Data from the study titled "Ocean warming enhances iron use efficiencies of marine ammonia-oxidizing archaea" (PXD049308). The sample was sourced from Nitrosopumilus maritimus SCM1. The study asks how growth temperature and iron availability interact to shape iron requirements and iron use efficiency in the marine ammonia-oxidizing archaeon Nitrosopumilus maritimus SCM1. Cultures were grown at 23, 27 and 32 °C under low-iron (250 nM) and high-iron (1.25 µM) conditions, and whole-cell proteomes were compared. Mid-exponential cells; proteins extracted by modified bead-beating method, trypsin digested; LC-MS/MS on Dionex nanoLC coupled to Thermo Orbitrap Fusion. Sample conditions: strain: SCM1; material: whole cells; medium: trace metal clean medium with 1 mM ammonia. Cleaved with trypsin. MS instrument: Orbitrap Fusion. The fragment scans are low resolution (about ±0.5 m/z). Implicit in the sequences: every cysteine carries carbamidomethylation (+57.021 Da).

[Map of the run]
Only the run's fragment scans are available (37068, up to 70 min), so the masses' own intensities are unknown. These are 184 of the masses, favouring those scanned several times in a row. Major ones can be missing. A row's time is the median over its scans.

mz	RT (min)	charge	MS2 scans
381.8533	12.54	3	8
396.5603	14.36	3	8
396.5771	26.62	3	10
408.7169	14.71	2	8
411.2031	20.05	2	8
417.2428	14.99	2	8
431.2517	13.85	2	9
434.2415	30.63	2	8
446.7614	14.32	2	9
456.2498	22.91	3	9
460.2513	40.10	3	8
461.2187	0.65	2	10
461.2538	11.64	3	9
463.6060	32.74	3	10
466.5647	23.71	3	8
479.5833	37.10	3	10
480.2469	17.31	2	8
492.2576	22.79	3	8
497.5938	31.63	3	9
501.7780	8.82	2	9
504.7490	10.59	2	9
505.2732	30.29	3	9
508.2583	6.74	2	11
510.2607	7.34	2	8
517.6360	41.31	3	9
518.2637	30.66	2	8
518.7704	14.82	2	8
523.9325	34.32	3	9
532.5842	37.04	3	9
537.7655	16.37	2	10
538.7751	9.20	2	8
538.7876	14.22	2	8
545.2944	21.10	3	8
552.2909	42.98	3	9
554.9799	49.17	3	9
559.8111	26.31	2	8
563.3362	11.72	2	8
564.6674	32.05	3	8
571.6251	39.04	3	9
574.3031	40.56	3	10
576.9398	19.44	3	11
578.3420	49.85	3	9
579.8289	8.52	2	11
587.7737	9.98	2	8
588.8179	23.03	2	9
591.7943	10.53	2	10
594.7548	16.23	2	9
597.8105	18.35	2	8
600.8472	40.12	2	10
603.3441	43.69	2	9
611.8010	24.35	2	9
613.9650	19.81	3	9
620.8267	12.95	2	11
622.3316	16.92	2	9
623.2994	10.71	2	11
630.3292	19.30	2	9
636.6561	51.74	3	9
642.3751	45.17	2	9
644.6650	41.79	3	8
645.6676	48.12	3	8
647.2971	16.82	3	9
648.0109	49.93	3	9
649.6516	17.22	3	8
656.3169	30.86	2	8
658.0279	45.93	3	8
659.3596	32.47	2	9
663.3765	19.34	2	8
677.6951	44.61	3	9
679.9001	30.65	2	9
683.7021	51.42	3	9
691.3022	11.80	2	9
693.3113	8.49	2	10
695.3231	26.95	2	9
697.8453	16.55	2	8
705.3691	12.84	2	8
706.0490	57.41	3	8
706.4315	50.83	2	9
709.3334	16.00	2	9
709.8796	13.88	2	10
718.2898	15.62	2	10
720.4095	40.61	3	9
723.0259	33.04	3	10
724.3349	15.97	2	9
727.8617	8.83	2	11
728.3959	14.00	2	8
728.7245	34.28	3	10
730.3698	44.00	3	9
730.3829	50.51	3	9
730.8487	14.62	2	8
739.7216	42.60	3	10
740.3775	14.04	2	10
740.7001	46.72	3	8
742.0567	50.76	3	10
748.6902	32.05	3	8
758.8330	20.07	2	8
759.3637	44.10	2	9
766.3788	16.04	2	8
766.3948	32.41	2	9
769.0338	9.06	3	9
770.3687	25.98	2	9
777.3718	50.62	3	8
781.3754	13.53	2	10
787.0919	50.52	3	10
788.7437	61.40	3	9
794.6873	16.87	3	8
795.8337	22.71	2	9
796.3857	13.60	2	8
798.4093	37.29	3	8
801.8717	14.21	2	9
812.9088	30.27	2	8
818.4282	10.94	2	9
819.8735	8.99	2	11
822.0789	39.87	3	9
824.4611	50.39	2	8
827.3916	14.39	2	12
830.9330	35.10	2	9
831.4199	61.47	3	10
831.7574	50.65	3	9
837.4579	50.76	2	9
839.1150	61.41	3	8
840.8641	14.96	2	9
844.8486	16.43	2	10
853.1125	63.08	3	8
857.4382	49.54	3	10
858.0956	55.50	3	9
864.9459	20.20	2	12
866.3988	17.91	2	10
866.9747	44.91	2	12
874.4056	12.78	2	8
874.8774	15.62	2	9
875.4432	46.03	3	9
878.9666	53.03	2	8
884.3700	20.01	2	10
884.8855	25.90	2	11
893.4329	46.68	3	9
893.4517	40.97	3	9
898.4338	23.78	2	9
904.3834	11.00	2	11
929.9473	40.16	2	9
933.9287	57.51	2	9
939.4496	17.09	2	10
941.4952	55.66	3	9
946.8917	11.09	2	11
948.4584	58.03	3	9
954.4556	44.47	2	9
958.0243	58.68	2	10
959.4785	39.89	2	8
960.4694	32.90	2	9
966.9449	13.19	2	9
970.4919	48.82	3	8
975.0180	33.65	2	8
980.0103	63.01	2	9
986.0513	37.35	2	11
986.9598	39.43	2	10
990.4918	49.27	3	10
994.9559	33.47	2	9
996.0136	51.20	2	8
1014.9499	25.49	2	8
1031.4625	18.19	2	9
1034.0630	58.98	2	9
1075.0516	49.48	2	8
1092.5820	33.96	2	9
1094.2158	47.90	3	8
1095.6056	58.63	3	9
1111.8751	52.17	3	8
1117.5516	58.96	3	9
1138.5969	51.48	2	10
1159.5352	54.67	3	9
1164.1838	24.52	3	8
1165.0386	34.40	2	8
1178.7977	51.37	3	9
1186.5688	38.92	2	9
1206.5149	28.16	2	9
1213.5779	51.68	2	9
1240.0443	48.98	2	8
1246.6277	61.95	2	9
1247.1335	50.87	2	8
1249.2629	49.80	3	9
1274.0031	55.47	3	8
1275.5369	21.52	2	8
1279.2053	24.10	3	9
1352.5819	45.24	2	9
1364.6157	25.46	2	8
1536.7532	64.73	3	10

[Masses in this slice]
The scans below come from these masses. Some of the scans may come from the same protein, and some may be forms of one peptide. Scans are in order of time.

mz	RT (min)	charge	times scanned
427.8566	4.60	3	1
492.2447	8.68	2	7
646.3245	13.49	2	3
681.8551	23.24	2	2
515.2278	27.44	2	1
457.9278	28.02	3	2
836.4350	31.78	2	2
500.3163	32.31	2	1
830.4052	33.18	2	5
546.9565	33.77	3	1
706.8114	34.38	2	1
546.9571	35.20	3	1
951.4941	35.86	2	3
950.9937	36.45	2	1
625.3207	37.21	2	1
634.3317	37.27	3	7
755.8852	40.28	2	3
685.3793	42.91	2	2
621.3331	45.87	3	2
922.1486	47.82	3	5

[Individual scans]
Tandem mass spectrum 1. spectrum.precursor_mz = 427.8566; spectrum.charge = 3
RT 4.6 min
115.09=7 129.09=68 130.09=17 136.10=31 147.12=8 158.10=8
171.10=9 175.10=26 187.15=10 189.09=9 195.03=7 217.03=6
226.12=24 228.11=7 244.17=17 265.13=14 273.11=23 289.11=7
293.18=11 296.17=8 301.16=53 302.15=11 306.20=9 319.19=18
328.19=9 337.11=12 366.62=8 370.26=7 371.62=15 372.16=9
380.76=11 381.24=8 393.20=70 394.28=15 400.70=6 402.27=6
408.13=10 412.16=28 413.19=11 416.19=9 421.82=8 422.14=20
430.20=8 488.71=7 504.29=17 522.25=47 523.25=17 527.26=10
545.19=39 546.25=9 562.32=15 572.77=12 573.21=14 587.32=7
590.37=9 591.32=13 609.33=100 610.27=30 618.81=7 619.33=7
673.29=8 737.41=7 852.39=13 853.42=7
Ions assigned: Y immonium 136.10, y1-NH3 158.10, y1 175.10, a2 or b4^2+ 273.11, y2-NH3 289.11, y5-H2O^2+ 296.17, b2 301.16, y2 306.20, b5-H2O^2+ or y8^3+ 328.19, b5^2+ 337.11, b6^2+ 380.76, y3 393.20, y3 isotope 394.28, a3 402.27, b3-H2O 412.16, parent-H2O^3+ 422.14, b3 430.20, b8^2+ 488.71, y4 522.25, y4 isotope 523.25, b4 545.19, b4 isotope 546.25, y9^2+ 573.21, y5 609.33, y5 isotope 610.27, b5 673.29, y6 737.41, y7 852.39, y7 isotope 853.42
Assignment: HYEDKSESMR [0.99]
Protein: Uncharacterized protein (Nmar_0612, A9A379)

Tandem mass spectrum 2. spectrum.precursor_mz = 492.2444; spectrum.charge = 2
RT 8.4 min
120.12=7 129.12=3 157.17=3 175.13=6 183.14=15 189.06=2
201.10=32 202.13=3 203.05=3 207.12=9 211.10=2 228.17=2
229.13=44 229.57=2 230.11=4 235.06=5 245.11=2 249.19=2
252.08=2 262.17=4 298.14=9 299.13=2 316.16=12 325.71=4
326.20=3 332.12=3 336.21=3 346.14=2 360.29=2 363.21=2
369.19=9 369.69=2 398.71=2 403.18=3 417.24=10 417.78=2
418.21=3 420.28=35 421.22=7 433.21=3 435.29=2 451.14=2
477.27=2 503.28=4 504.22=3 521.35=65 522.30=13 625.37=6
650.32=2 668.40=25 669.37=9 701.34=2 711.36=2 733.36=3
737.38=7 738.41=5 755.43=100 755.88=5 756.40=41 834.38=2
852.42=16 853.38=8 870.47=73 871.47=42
Ions assigned: F immonium 120.12, y1-H2O 157.17, y1 175.13, a2 201.10, b2-H2O 211.10, b2 229.13, y2 262.17, b3-H2O 298.14, b3 316.16, y3-NH3 346.14, y3 363.21, y7-H2O^2+ 369.19, y4-NH3 403.18, y4 420.28, y4 isotope 421.22, a4 435.29, y5-H2O 503.28, y5 521.35, y5 isotope 522.30, y6 668.40, y6 isotope 669.37, y7-H2O 737.38, y7 755.43, y8-H2O 852.42, y8 870.47, y8 isotope 871.47
Assignment: IDSFTGTSR [0.99]
Protein: Large ribosomal subunit protein eL19 (rpl19e, A9A587)

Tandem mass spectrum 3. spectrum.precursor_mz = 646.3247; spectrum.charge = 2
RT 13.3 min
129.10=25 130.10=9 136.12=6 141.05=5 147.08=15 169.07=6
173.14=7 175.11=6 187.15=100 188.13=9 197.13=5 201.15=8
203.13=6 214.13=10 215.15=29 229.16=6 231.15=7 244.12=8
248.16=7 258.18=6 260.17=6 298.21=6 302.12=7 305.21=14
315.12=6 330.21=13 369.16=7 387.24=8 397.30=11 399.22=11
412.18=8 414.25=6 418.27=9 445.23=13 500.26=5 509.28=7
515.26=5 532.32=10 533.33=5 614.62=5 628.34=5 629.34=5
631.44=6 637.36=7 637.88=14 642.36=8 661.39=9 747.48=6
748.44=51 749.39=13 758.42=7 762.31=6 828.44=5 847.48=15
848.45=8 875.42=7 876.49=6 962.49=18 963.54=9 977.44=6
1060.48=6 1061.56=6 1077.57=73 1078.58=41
Ions assigned: y1-H2O 129.10, y1 147.08, a2 187.15, b2-H2O 197.13, b2 215.15, y2-NH3 231.15, y2 248.16, a3 302.12, y3 305.21, b3 330.21, y4 418.27, b4 445.23, y5-NH3 515.26, y5 532.32, b6 631.44, parent-H2O^2+ 637.36, y6 661.39, y7 748.44, y7 isotope 749.39, y8 847.48, y8 isotope 848.45, y9 962.49, y9 isotope 963.54, y10-NH3 1060.48, y10 1077.57, y10 isotope 1078.58
Assignment: TLDDVSENIGTK [0.99]
Protein: DNA primase small subunit PriS (priS, A9A557)

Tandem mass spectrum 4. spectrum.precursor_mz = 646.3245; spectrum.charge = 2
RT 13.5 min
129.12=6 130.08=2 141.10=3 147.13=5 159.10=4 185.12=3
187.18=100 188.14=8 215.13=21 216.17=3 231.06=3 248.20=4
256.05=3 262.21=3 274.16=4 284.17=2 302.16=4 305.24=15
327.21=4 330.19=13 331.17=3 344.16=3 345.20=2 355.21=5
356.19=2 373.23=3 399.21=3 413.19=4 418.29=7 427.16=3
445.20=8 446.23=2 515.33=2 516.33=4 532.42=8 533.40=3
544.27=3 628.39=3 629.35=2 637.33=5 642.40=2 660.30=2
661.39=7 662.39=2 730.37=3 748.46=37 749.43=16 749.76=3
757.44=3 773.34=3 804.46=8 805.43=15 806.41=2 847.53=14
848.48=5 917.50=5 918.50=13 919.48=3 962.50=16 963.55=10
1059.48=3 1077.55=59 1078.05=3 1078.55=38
Same precursor as scan 3 and at about the same time. Shared peaks include that scan's y3, y4, y5, y6, y7, y8, y9 and y10.
Ions assigned: y1-H2O 129.12, y1 147.13, a2 187.18, b2 215.13, y2 248.20, a3 302.16, y3 305.24, b3 330.19, y4 418.29, b4-H2O 427.16, b4 445.20, b4 isotope 446.23, y5-NH3 515.33, a5 516.33, y5 532.42, y5 isotope 533.40, b5 544.27, parent-H2O^2+ 637.33, y6 661.39, y6 isotope 662.39, y7-H2O 730.37, y7 748.46, y7 isotope 749.43, y8 847.53, y8 isotope 848.48, y9 962.50, y9 isotope 963.55, y10-H2O 1059.48, y10 1077.55
Assignment: TLDDVSENIGTK [0.99]
Protein: DNA primase small subunit PriS (priS, A9A557)

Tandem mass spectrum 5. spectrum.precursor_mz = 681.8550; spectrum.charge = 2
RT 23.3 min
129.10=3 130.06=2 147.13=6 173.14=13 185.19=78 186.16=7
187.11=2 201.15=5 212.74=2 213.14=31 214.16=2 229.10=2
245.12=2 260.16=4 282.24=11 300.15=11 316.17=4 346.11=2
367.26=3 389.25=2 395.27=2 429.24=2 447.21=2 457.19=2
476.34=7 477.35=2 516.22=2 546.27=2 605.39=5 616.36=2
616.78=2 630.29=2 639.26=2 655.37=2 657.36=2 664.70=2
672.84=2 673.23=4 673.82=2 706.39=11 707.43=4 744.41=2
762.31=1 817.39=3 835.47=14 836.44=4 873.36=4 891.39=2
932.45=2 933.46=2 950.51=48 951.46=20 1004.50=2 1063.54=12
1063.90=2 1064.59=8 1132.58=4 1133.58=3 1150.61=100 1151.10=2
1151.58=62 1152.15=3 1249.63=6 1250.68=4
Ions assigned: y1-H2O 129.10, y1 147.13, a2 185.19, b2 213.14, y2 260.16, b3-H2O 282.24, b3 300.15, y3 389.25, b4-H2O 395.27, y4 476.34, y4 isotope 477.35, y5 605.39, b6-H2O 639.26, b6 657.36, parent-H2O^2+ 672.84, y6 706.39, y6 isotope 707.43, y7-H2O 817.39, y7 835.47, y7 isotope 836.44, y8-H2O 932.45, y8 950.51, y8 isotope 951.46, y9 1063.54, y10-H2O 1132.58, y10 1150.61, y11 1249.63, y11 isotope 1250.68
Assignment: LVSLDETESEIK [0.99]
Protein: CdvA-like coiled-coil domain-containing protein (Nmar_0700, A9A4A7)

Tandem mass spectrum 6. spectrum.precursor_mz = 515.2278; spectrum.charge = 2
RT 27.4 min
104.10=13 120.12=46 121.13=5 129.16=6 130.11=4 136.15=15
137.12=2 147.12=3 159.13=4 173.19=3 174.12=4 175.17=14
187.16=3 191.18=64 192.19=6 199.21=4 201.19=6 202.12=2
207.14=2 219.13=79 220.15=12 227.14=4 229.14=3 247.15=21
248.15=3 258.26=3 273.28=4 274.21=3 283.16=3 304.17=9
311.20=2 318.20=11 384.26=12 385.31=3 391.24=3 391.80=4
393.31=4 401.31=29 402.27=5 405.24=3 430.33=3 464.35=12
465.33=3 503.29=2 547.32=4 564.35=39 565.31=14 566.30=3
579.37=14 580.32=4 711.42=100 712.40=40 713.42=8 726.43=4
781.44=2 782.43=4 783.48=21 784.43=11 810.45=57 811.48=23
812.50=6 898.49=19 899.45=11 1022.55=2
Ions assigned: F immonium 120.12, y1 175.17, a2 219.13, b2-H2O 229.14, b2 247.15, b3 304.17, y3 393.31, y4 464.35, y4 isotope 465.33, b5 566.30, y5 579.37, y5 isotope 580.32, y6 726.43, y7 783.48, y8 898.49, y8 isotope 899.45
Assignment: MDGFDAFAR [0.99]
Protein: Response regulator receiver protein (Nmar_1206, A9A5U7)

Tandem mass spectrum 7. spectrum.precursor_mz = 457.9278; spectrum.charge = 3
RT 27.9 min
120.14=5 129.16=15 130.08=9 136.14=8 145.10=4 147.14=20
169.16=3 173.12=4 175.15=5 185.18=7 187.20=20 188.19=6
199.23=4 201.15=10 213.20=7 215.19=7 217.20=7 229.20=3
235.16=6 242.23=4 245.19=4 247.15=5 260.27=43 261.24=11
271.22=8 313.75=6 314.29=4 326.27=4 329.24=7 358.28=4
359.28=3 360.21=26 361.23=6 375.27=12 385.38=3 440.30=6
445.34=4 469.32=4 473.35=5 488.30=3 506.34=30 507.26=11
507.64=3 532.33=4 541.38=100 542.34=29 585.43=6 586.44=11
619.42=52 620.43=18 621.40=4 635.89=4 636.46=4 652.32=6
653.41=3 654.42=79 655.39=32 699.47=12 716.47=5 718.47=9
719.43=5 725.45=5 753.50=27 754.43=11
Ions assigned: y1-H2O 129.16, y1 147.14, b2 173.12, y2-H2O 242.23, y2 260.27, b3 329.24, y3-NH3 358.28, y6^2+ 360.21, y3 375.27, y4-H2O 488.30, y4 506.34, y4 isotope 507.26, b5 541.38, b5 isotope 542.34, y5 619.42, y5 isotope 620.43, y11^2+ 635.89, b6 654.42, b6 isotope 655.39, y6 718.47, y6 isotope 719.43, b7 753.50, b7 isotope 754.43
Assignment: TARPDIVIMDIK [0.99]
Protein: Response regulator receiver protein (Nmar_1206, A9A5U7)

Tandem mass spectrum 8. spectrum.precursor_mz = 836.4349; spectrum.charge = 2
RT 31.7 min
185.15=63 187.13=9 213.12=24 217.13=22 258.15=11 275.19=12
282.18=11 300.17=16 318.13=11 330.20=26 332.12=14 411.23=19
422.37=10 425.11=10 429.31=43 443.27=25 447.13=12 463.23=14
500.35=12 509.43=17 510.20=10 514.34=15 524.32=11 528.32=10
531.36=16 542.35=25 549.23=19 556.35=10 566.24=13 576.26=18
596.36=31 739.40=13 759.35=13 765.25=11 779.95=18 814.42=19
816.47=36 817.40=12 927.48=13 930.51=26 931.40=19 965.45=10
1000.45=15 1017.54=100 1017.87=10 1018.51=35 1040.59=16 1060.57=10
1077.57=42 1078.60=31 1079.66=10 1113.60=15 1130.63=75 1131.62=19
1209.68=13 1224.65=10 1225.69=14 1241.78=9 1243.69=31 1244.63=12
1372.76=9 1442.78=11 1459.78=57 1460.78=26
Ions assigned: a2 185.15, b2 213.12, y2 275.19, b3-H2O 282.18, b3 300.17, b4-H2O 411.23, y3 422.37, b4 429.31, y4 or y9^2+ 509.43, a5 514.34, b5-H2O 524.32, b5 542.35, y5 596.36, y6 759.35, y14^2+ 779.95, y7 816.47, y7 isotope 817.40, y8 930.51, y8 isotope 931.40, y9 1017.54, y10-NH3 1113.60, y10 1130.63, y10 isotope 1131.62, y11-H2O 1225.69, y11 1243.69, y11 isotope 1244.63, y12 1372.76, y13-NH3 1442.78, y13 1459.78, y13 isotope 1460.78
Assignment: IVSELLSNGYSSFQK [0.99]
Protein: DNA primase small subunit PriS (priS, A9A557)

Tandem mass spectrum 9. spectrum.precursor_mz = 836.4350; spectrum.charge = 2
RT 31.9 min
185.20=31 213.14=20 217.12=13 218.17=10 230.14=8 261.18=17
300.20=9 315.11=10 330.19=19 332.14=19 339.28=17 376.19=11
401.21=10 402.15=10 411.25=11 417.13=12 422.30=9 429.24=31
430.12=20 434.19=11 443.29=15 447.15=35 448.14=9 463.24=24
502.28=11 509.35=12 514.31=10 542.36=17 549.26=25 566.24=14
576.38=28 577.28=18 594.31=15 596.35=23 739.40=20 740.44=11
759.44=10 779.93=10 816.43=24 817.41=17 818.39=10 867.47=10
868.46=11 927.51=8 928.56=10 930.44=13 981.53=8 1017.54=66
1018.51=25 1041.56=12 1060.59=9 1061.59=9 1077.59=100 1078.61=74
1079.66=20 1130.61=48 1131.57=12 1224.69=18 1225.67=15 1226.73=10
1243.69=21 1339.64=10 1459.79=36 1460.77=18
Same precursor as scan 8 and at about the same time. Shared peaks include scan 8's y6, y7, y8, y9, y10, y11, y13 and y14^2+.
Ions assigned: a2 185.20, b2 213.14, b3 300.20, a4 401.21, b4-H2O 411.25, y3 422.30, b4 429.24, y4 509.35, a5 514.31, b5 542.36, y5 596.35, y6 759.44, y14^2+ 779.93, y7 816.43, y7 isotope 817.41, y8 930.44, y9 1017.54, y9 isotope 1018.51, y10 1130.61, y10 isotope 1131.57, y11 1243.69, y13 1459.79, y13 isotope 1460.77
Assignment: IVSELLSNGYSSFQK [0.99]
Protein: DNA primase small subunit PriS (priS, A9A557)

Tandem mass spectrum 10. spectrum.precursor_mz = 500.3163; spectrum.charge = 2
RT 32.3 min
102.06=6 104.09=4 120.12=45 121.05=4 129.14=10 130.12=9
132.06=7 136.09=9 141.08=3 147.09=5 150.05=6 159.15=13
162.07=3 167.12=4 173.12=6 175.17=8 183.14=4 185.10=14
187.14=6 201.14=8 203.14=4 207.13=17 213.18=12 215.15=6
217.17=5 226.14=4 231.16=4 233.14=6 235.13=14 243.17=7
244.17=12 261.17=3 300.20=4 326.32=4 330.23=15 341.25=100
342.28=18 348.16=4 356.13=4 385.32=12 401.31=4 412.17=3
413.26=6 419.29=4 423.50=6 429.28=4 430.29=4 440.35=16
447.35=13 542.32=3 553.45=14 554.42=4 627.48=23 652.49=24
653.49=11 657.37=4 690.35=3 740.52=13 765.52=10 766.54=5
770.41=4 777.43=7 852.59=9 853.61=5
Ions assigned: y1-H2O 129.14, y1 147.09, a2 207.13, b2-H2O 217.17, y2-H2O 226.14, b2 235.13, y2 244.17, b3-H2O 330.23, y3 341.25, b3 348.16, a4 419.29, b4-H2O 429.28, y4 440.35, b4 447.35, b5-H2O 542.32, y5 553.45, y5 isotope 554.42, y6 652.49, y6 isotope 653.49, y7 765.52, y7 isotope 766.54, y8 852.59
Assignment: FSIVIVPPK [0.99]
Protein: Transcriptional regulator, ArsR family (Nmar_0472, A9A182)

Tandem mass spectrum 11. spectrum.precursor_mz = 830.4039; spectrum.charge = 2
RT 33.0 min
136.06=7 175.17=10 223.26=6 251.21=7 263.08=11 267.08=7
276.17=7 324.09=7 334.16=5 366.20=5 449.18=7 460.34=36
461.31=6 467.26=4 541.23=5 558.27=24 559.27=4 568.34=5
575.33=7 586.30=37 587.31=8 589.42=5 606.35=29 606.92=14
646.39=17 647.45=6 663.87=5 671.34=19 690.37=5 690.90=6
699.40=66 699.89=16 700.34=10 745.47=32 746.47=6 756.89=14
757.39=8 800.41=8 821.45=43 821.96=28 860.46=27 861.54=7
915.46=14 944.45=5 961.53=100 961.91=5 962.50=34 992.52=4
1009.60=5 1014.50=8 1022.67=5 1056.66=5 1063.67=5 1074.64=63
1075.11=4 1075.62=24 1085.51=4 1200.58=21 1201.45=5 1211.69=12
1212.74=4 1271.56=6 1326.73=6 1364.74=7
Ions assigned: y1 175.17, b2 263.08, y2 276.17, b3 334.16, b4 449.18, y4 460.34, y4 isotope 461.31, a5 558.27, b5-H2O 568.34, y5 575.33, b5 586.30, b5 isotope 587.31, y11^2+ 606.35, y6 646.39, y6 isotope 647.45, y12^2+ 663.87, a6 671.34, y13-H2O^2+ 690.37, b6 699.40, y7 745.47, y7 isotope 746.47, y14^2+ 756.89, b7 800.41, parent-H2O^2+ 821.45, y8 860.46, y8 isotope 861.54, b8 915.46, y9-NH3 944.45, y9 961.53, b9 1014.50, y10-H2O 1056.66, y10 1074.64, b10 1085.51, b11 1200.58, b11 isotope 1201.45, y11 1211.69, y11 isotope 1212.74, b12 1271.56, y12 1326.73
Assignment: FDADHLTDVADAITR [0.99]
Protein: Large ribosomal subunit protein eL19 (rpl19e, A9A587)

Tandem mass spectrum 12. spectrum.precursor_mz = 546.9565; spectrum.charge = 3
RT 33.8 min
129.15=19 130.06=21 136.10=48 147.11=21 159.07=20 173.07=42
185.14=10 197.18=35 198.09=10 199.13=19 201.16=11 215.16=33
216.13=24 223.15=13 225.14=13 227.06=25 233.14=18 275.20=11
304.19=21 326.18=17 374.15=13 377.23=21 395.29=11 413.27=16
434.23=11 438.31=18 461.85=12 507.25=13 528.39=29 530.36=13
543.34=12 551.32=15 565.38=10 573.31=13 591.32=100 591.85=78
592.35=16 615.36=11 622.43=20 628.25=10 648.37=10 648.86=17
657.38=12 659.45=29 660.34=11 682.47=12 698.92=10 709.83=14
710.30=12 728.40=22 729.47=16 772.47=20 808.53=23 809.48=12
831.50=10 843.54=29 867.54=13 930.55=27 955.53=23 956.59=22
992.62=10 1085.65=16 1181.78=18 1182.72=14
Ions assigned: y1-H2O 129.15, y1-NH3 130.06, Y immonium 136.10, y1 147.11, W immonium 159.07, a2 215.16, b2-H2O 225.14, y2 275.20, b3-H2O 326.18, y3 438.31, y4 551.32, y9^2+ 591.32, y5 622.43, y10^2+ 648.37, y11^2+ 698.92, y6 808.53, y6 isotope 809.48, b7 831.50, y7 955.53, y9 1181.78, y9 isotope 1182.72
Assignment: ELTNPEFWALYKK [0.99]
Protein: Large ribosomal subunit protein eL19 (rpl19e, A9A587)

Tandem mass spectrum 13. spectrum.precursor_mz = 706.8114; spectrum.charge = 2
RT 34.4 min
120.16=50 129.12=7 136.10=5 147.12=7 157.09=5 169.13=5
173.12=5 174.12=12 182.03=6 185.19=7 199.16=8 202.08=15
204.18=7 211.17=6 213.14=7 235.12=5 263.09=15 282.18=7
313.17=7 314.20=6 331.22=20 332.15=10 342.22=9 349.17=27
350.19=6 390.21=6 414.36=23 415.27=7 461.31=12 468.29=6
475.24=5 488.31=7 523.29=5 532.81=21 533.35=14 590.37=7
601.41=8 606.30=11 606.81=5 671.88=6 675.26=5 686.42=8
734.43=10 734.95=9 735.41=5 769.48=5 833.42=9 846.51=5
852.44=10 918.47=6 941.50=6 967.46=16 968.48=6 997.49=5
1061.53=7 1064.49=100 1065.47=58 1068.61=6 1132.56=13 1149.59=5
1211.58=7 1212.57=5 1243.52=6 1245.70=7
Ions assigned: F immonium 120.16, y1-H2O 129.12, y1 147.12, a2 174.12, b2-NH3 185.19, b2 202.08, b3-H2O 331.22, b3 349.17, b3 isotope 350.19, y3 390.21, y4 461.31, y9^2+ 532.81, y5 590.37, y10^2+ 606.30, y7 852.44, y8 967.46, y8 isotope 968.48, y9 1064.49, y9 isotope 1065.47, y10 1211.58, y10 isotope 1212.57
Assignment: NSFPDFDEAGWK [0.99]
Protein: DNA primase small subunit PriS (priS, A9A557)

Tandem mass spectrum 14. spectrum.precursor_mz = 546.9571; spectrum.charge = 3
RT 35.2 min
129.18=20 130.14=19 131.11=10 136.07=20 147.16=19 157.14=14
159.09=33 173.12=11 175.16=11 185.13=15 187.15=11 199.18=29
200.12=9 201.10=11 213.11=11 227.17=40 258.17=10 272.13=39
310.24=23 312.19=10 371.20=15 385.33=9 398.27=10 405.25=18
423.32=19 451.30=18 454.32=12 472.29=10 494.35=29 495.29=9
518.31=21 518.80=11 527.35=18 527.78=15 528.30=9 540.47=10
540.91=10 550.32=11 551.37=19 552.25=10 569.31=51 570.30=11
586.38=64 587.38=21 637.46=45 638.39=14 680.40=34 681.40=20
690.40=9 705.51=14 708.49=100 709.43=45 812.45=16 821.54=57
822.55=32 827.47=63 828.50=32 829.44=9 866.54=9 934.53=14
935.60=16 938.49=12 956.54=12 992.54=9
Ions assigned: y1-H2O 129.18, Y immonium 136.07, y1 147.16, W immonium 159.09, b2 258.17, y2 310.24, b3 371.20, y3-H2O 405.25, y3 423.32, b4-H2O 454.32, b4 472.29, y4 494.35, y4 isotope 495.29, y8^2+ 527.35, b5-NH3 569.31, b5-NH3 isotope 570.30, b5 586.38, b5 isotope 587.38, y5 680.40, y5 isotope 681.40, b7 812.45, y6 827.47, y6 isotope 828.50, y7 956.54
Assignment: KELTNPEFWALYK [0.99]
Protein: Large ribosomal subunit protein eL19 (rpl19e, A9A587)

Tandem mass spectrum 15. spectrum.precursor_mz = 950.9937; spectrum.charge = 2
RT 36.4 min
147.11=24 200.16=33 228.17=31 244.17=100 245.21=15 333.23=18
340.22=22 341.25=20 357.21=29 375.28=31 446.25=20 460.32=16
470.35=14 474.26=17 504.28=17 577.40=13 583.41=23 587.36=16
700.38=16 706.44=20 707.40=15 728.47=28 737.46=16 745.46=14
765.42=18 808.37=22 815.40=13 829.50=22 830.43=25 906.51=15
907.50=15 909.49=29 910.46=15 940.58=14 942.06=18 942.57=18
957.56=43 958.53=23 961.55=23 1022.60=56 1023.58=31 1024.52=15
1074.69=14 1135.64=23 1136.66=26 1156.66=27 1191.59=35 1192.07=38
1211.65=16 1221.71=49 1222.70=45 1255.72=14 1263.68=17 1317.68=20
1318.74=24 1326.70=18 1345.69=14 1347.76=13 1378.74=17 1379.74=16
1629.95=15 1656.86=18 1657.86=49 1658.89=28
Compared with scan 11, the neutral mass is about 241.18 Da heavier. The peaks in common include scan 11's y4, y7, y9, y10 and y11. Moved by the same mass: scan 11's b2 to 504.28 (b4 here), b6 to 940.58 (b8 here), b8 to 1156.66 (b10 here), b9 to 1255.72 (b11 here).
Ions assigned: y4 460.32, b4 504.28, y7-NH3 728.47, y7 745.46, y15^2+ 830.43, b8 940.58, parent-H2O^2+ 942.06, y9 961.55, y10 1074.69, b10 1156.66, y11 1211.65, b11 1255.72, y12 or b12 1326.70
Assignment: IKFDADHLTDVADAITR [0.98]
Protein: Large ribosomal subunit protein eL19 (rpl19e, A9A587)

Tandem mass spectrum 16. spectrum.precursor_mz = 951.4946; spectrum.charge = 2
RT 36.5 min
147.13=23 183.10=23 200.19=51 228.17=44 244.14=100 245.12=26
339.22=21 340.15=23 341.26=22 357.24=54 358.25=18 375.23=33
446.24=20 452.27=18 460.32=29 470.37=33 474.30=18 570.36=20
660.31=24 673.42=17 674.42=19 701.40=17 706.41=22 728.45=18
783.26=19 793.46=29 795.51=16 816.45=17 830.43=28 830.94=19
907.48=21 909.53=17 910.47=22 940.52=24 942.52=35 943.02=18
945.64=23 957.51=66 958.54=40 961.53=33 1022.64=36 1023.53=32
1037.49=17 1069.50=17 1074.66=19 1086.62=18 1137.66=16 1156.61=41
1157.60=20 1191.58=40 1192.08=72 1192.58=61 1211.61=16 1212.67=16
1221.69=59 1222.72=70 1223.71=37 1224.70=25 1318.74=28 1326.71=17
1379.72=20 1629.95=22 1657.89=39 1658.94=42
Ions assigned: y4 460.32, b6-NH3 673.42, y7-NH3 728.45, y15^2+ 830.43, b8 940.52, y9 961.53, y10 1074.66, b10 1156.61, b10 isotope 1157.60, y11 1211.61, y12 or b12 1326.71, y13-H2O 1379.72
Assignment: IKFDADHLTDVADAITR at M+1 [0.50]; alternatively IKDFADHLTDVADAITR at M+1 [0.15]; alternatively anything else [0.35]
Two adjacent residues could be the other way round.
Protein: Large ribosomal subunit protein eL19 (rpl19e, A9A587), if the peptide is right

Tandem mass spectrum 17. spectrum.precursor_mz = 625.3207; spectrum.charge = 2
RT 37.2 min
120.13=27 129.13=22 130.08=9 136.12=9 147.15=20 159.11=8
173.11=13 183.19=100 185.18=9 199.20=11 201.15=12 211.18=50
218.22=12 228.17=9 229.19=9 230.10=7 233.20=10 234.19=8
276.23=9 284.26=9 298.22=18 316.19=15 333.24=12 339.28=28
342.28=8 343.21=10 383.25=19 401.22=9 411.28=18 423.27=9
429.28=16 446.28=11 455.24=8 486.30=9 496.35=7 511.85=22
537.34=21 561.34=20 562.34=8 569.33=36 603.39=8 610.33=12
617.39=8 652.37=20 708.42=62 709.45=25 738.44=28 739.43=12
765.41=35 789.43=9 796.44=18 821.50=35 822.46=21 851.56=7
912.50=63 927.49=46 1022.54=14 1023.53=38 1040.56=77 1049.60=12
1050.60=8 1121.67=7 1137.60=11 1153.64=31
Ions assigned: F immonium 120.13, y1-H2O 129.13, y1 147.15, a2 173.11, b2-H2O 183.19, b2 201.15, y2 218.22, b3-H2O 298.22, b3 316.19, y3 333.24, a4 401.22, b4-H2O or y7^2+ 411.28, b4 429.28, y4 446.28, y5 561.34, y5 isotope 562.34, y6 708.42, y6 isotope 709.45, y7 821.50, y7 isotope 822.46, y9 1049.60, y9 isotope 1050.60
Assignment: EADLIFDIDAK [0.99]
Protein: DNA primase small subunit PriS (priS, A9A557)

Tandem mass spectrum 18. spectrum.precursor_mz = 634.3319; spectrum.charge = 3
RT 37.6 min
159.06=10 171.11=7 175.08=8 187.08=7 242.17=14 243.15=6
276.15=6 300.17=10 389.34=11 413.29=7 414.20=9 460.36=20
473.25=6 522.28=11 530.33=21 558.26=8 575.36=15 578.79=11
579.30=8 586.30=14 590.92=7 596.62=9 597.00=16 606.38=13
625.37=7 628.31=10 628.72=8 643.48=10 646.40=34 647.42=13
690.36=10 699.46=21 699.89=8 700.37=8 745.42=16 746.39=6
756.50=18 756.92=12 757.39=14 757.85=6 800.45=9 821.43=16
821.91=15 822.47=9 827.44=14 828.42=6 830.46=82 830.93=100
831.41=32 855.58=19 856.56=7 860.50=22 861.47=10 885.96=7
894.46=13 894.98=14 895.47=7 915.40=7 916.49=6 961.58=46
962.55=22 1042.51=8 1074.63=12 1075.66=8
The same neutral mass as scan 15, in a different charge state. Shared peaks include that scan's y4, y7, y9, y10 and y15^2+.
Ions assigned: y1 175.08, b2 242.17, y2 276.15, y3 or b3 389.34, b7^2+ 414.20, y4 460.36, b5-NH3 or y5-NH3 558.26, y5 or b5 575.36, b10^2+ 578.79, y16^3+ 597.00, y11^2+ 606.38, y6 646.40, y6 isotope 647.42, b6 690.36, y13^2+ 699.46, y7 745.42, y7 isotope 746.39, y14^2+ or b14^2+ 756.92, y15-H2O^2+ 821.43, b7 827.44, b7 isotope 828.42, y15^2+ 830.46, y8 860.50, y8 isotope 861.47, y16^2+ 894.46, y9 961.58, y9 isotope 962.55, y10 1074.63, y10 isotope 1075.66
Assignment: IKFDADHLTDVADAITR [0.99]
Protein: Large ribosomal subunit protein eL19 (rpl19e, A9A587)

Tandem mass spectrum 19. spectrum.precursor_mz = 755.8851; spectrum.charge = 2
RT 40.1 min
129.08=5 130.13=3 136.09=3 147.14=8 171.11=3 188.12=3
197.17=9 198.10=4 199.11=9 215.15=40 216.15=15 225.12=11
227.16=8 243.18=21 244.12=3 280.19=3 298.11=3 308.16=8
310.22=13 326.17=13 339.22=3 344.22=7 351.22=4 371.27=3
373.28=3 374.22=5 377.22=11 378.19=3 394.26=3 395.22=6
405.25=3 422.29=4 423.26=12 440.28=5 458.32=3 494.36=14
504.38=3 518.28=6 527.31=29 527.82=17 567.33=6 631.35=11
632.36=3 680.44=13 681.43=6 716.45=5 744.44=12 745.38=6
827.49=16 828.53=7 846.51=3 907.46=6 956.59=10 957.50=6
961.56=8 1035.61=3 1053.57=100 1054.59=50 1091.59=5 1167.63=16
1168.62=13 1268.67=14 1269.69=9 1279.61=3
Relative to scan 12, this peptide measures about 128.09 Da lighter. Recurring here: scan 12's y1. Shifted by that mass: scan 12's y3 to 310.22 (y2 here), y4 to 423.26 (y3 here), y5 to 494.36 (y4 here), y6 to 680.44 (y5 here), y7 to 827.49 (y6 here).
Ions assigned: y1-H2O 129.08, Y immonium 136.09, y1 147.14, a2 215.15, b2-H2O 225.12, b2 243.18, y2 310.22, b3-H2O 326.17, b3 344.22, y3-H2O 405.25, y3 423.26, b4-H2O 440.28, b4 458.32, y4 494.36, a5 or y8^2+ 527.31, y5 680.44, y5 isotope 681.43, y6 827.49, y6 isotope 828.53, y7 956.59, y7 isotope 957.50, y8-H2O 1035.61, y8 1053.57, y8 isotope 1054.59, y9 1167.63, y9 isotope 1168.62, y10 1268.67, y10 isotope 1269.69
Assignment: ELTNPEFWALYK [0.99]
Protein: Large ribosomal subunit protein eL19 (rpl19e, A9A587)

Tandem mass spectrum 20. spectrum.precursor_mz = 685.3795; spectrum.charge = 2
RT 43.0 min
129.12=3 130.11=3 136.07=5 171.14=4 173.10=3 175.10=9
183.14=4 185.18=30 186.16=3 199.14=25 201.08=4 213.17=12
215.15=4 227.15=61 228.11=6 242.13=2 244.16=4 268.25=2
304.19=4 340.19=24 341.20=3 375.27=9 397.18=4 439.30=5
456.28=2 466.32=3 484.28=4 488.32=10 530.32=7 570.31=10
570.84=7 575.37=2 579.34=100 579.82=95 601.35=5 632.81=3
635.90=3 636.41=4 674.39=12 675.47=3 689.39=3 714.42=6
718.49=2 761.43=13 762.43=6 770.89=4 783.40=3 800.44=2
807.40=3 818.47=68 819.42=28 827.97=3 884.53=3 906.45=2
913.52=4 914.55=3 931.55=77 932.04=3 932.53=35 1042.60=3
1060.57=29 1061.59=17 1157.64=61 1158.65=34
Ions assigned: y1 175.10, a2 185.18, b2 213.17, y2 304.19, y3 375.27, b4 439.30, y8^2+ 466.32, y4 488.32, y10-H2O^2+ 570.31, y10^2+ 579.34, y11^2+ 635.90, y5 674.39, y5 isotope 675.47, y6 761.43, y6 isotope 762.43, y7-H2O 800.44, y7 818.47, y7 isotope 819.42, y8-H2O 913.52, y8 931.55, y9-H2O 1042.60, y9 1060.57, y9 isotope 1061.59, y10 1157.64, y10 isotope 1158.65
Assignment: VLPELGSWLAER [0.99]
Protein: Poly(3-hydroxyalkanoate) polymerase subunit PhaC (Nmar_0991, A9A3F5)

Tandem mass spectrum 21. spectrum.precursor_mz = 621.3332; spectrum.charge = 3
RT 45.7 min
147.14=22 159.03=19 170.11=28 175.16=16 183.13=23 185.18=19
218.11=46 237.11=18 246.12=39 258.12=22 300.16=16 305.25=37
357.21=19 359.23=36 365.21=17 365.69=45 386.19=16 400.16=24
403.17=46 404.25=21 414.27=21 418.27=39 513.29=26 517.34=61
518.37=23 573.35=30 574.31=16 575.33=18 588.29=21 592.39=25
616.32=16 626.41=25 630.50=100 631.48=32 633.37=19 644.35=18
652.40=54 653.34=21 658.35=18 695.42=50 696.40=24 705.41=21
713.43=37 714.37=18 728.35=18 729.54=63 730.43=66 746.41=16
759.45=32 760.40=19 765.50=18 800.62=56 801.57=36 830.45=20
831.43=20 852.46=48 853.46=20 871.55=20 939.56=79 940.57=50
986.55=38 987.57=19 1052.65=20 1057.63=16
Ions assigned: y1 175.16, b6^2+ 357.21, b3 400.16, b4 513.29, y10^2+ 575.33, b5 626.41, y5 652.40, y5 isotope 653.34, b6-H2O 695.42, b6-H2O isotope 696.40, b6 713.43, b6 isotope 714.37, y6 765.50, y7 852.46, y7 isotope 853.46, y8 939.56, y8 isotope 940.57, y9 1052.65
Assignment: HDFLISPISSLNSLYR [0.99]
Protein: Uncharacterized protein (Nmar_0612, A9A379)

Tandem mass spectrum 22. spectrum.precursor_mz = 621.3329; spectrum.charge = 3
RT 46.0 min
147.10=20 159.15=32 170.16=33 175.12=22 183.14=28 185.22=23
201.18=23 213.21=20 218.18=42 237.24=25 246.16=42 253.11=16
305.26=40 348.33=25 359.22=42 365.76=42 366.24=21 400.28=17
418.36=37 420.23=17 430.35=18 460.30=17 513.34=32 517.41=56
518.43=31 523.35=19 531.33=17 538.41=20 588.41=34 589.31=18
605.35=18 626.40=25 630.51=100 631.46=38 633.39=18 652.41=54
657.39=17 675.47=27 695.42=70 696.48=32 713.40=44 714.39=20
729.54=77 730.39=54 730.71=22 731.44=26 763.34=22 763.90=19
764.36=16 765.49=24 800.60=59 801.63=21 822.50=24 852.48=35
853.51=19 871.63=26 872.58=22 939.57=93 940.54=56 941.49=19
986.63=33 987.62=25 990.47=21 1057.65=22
Same precursor as scan 21 and at about the same time. Shared peaks include scan 21's b4, b5, b6, y1, y5, y6, y7 and y8.
Ions assigned: y1 175.12, b2 253.11, b3 400.28, b4 513.34, y4 538.41, b5 626.40, y5 652.41, y12^2+ 675.47, b6-H2O 695.42, b6-H2O isotope 696.48, b6 713.40, b6 isotope 714.39, y6 765.49, y7 852.48, y7 isotope 853.51, y8 939.57, y8 isotope 940.54
Assignment: HDFLISPISSLNSLYR [0.99]
Protein: Uncharacterized protein (Nmar_0612, A9A379)

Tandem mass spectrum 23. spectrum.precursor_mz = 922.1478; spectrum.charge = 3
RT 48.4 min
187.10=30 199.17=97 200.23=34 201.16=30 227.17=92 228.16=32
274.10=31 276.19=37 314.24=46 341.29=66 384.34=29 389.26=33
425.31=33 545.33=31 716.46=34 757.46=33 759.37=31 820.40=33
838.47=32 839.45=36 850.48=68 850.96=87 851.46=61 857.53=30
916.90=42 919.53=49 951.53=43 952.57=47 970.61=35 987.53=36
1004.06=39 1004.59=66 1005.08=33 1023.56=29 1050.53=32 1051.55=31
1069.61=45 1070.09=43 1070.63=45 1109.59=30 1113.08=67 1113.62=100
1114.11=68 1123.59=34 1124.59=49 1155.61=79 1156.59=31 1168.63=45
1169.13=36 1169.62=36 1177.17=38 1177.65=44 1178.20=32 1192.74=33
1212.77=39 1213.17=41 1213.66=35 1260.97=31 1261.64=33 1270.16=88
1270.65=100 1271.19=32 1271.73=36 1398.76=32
Ions assigned: a2 199.17, b2 227.17, y2 276.19, b3 341.29, y3 389.26, y17^2+ 1004.06, b10-H2O 1023.56, y18^2+ 1069.61, y19^2+ 1113.08, y9 or b11 1155.61, y20^2+ 1177.17, y21^2+ 1212.77
Assignment: LLNAQSMGLLNVINKPYEFDDIEK [0.90]
Protein: Response regulator receiver protein (Nmar_1206, A9A5U7)

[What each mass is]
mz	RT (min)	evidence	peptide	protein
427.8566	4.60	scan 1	HYEDKSESMR	Uncharacterized protein (A9A379)
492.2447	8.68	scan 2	IDSFTGTSR	rpl19e
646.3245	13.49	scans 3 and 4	TLDDVSENIGTK	priS
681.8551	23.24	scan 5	LVSLDETESEIK	CdvA-like coiled-coil domain-containing protein (A9A4A7)
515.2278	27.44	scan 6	MDGFDAFAR	Response regulator receiver protein (A9A5U7)
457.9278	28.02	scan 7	TARPDIVIMDIK	Response regulator receiver protein (A9A5U7)
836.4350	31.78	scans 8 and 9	IVSELLSNGYSSFQK	priS
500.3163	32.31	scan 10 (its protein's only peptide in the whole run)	FSIVIVPPK	Transcriptional regulator, ArsR family (A9A182) (rests on one peptide)
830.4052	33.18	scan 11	FDADHLTDVADAITR	rpl19e
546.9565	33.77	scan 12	ELTNPEFWALYKK	rpl19e
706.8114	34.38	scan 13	NSFPDFDEAGWK	priS
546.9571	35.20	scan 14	KELTNPEFWALYK	rpl19e
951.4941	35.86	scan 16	IKFDADHLTDVADAITR at M+1 (uncertain)	rpl19e, if the peptide is right
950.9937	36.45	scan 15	IKFDADHLTDVADAITR	rpl19e
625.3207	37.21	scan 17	EADLIFDIDAK	priS
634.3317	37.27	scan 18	IKFDADHLTDVADAITR	rpl19e
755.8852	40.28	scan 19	ELTNPEFWALYK	rpl19e
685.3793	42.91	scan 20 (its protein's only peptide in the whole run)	VLPELGSWLAER	Poly(3-hydroxyalkanoate) polymerase subunit PhaC (A9A3F5) (rests on one peptide)
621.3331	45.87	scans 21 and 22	HDFLISPISSLNSLYR	Uncharacterized protein (A9A379)
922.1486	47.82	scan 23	LLNAQSMGLLNVINKPYEFDDIEK	Response regulator receiver protein (A9A5U7)

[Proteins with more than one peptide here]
- Scans 1, 21 and 22: 2 peptides of Uncharacterized protein (Nmar_0612, A9A379). These scans cover residues 196-205 and 233-248 of its 285 residues.
- Scans 2, 11, 12, 14, 15, 18 and 19: 6 peptides of Large ribosomal subunit protein eL19 (rpl19e, A9A587). These scans cover residues 23-39, 53-61 and 113-126 of its 151 residues. Scan 16 may belong here too.
- Scans 3, 4, 8, 9, 13 and 17: 4 peptides of DNA primase small subunit PriS (priS, A9A557). These scans cover residues 89-99, 225-236 and 253-279 of its 373 residues.
- Scans 6, 7 and 23: 3 peptides of Response regulator receiver protein (Nmar_1206, A9A5U7). These scans cover residues 68-79, 83-91 and 114-137 of its 145 residues.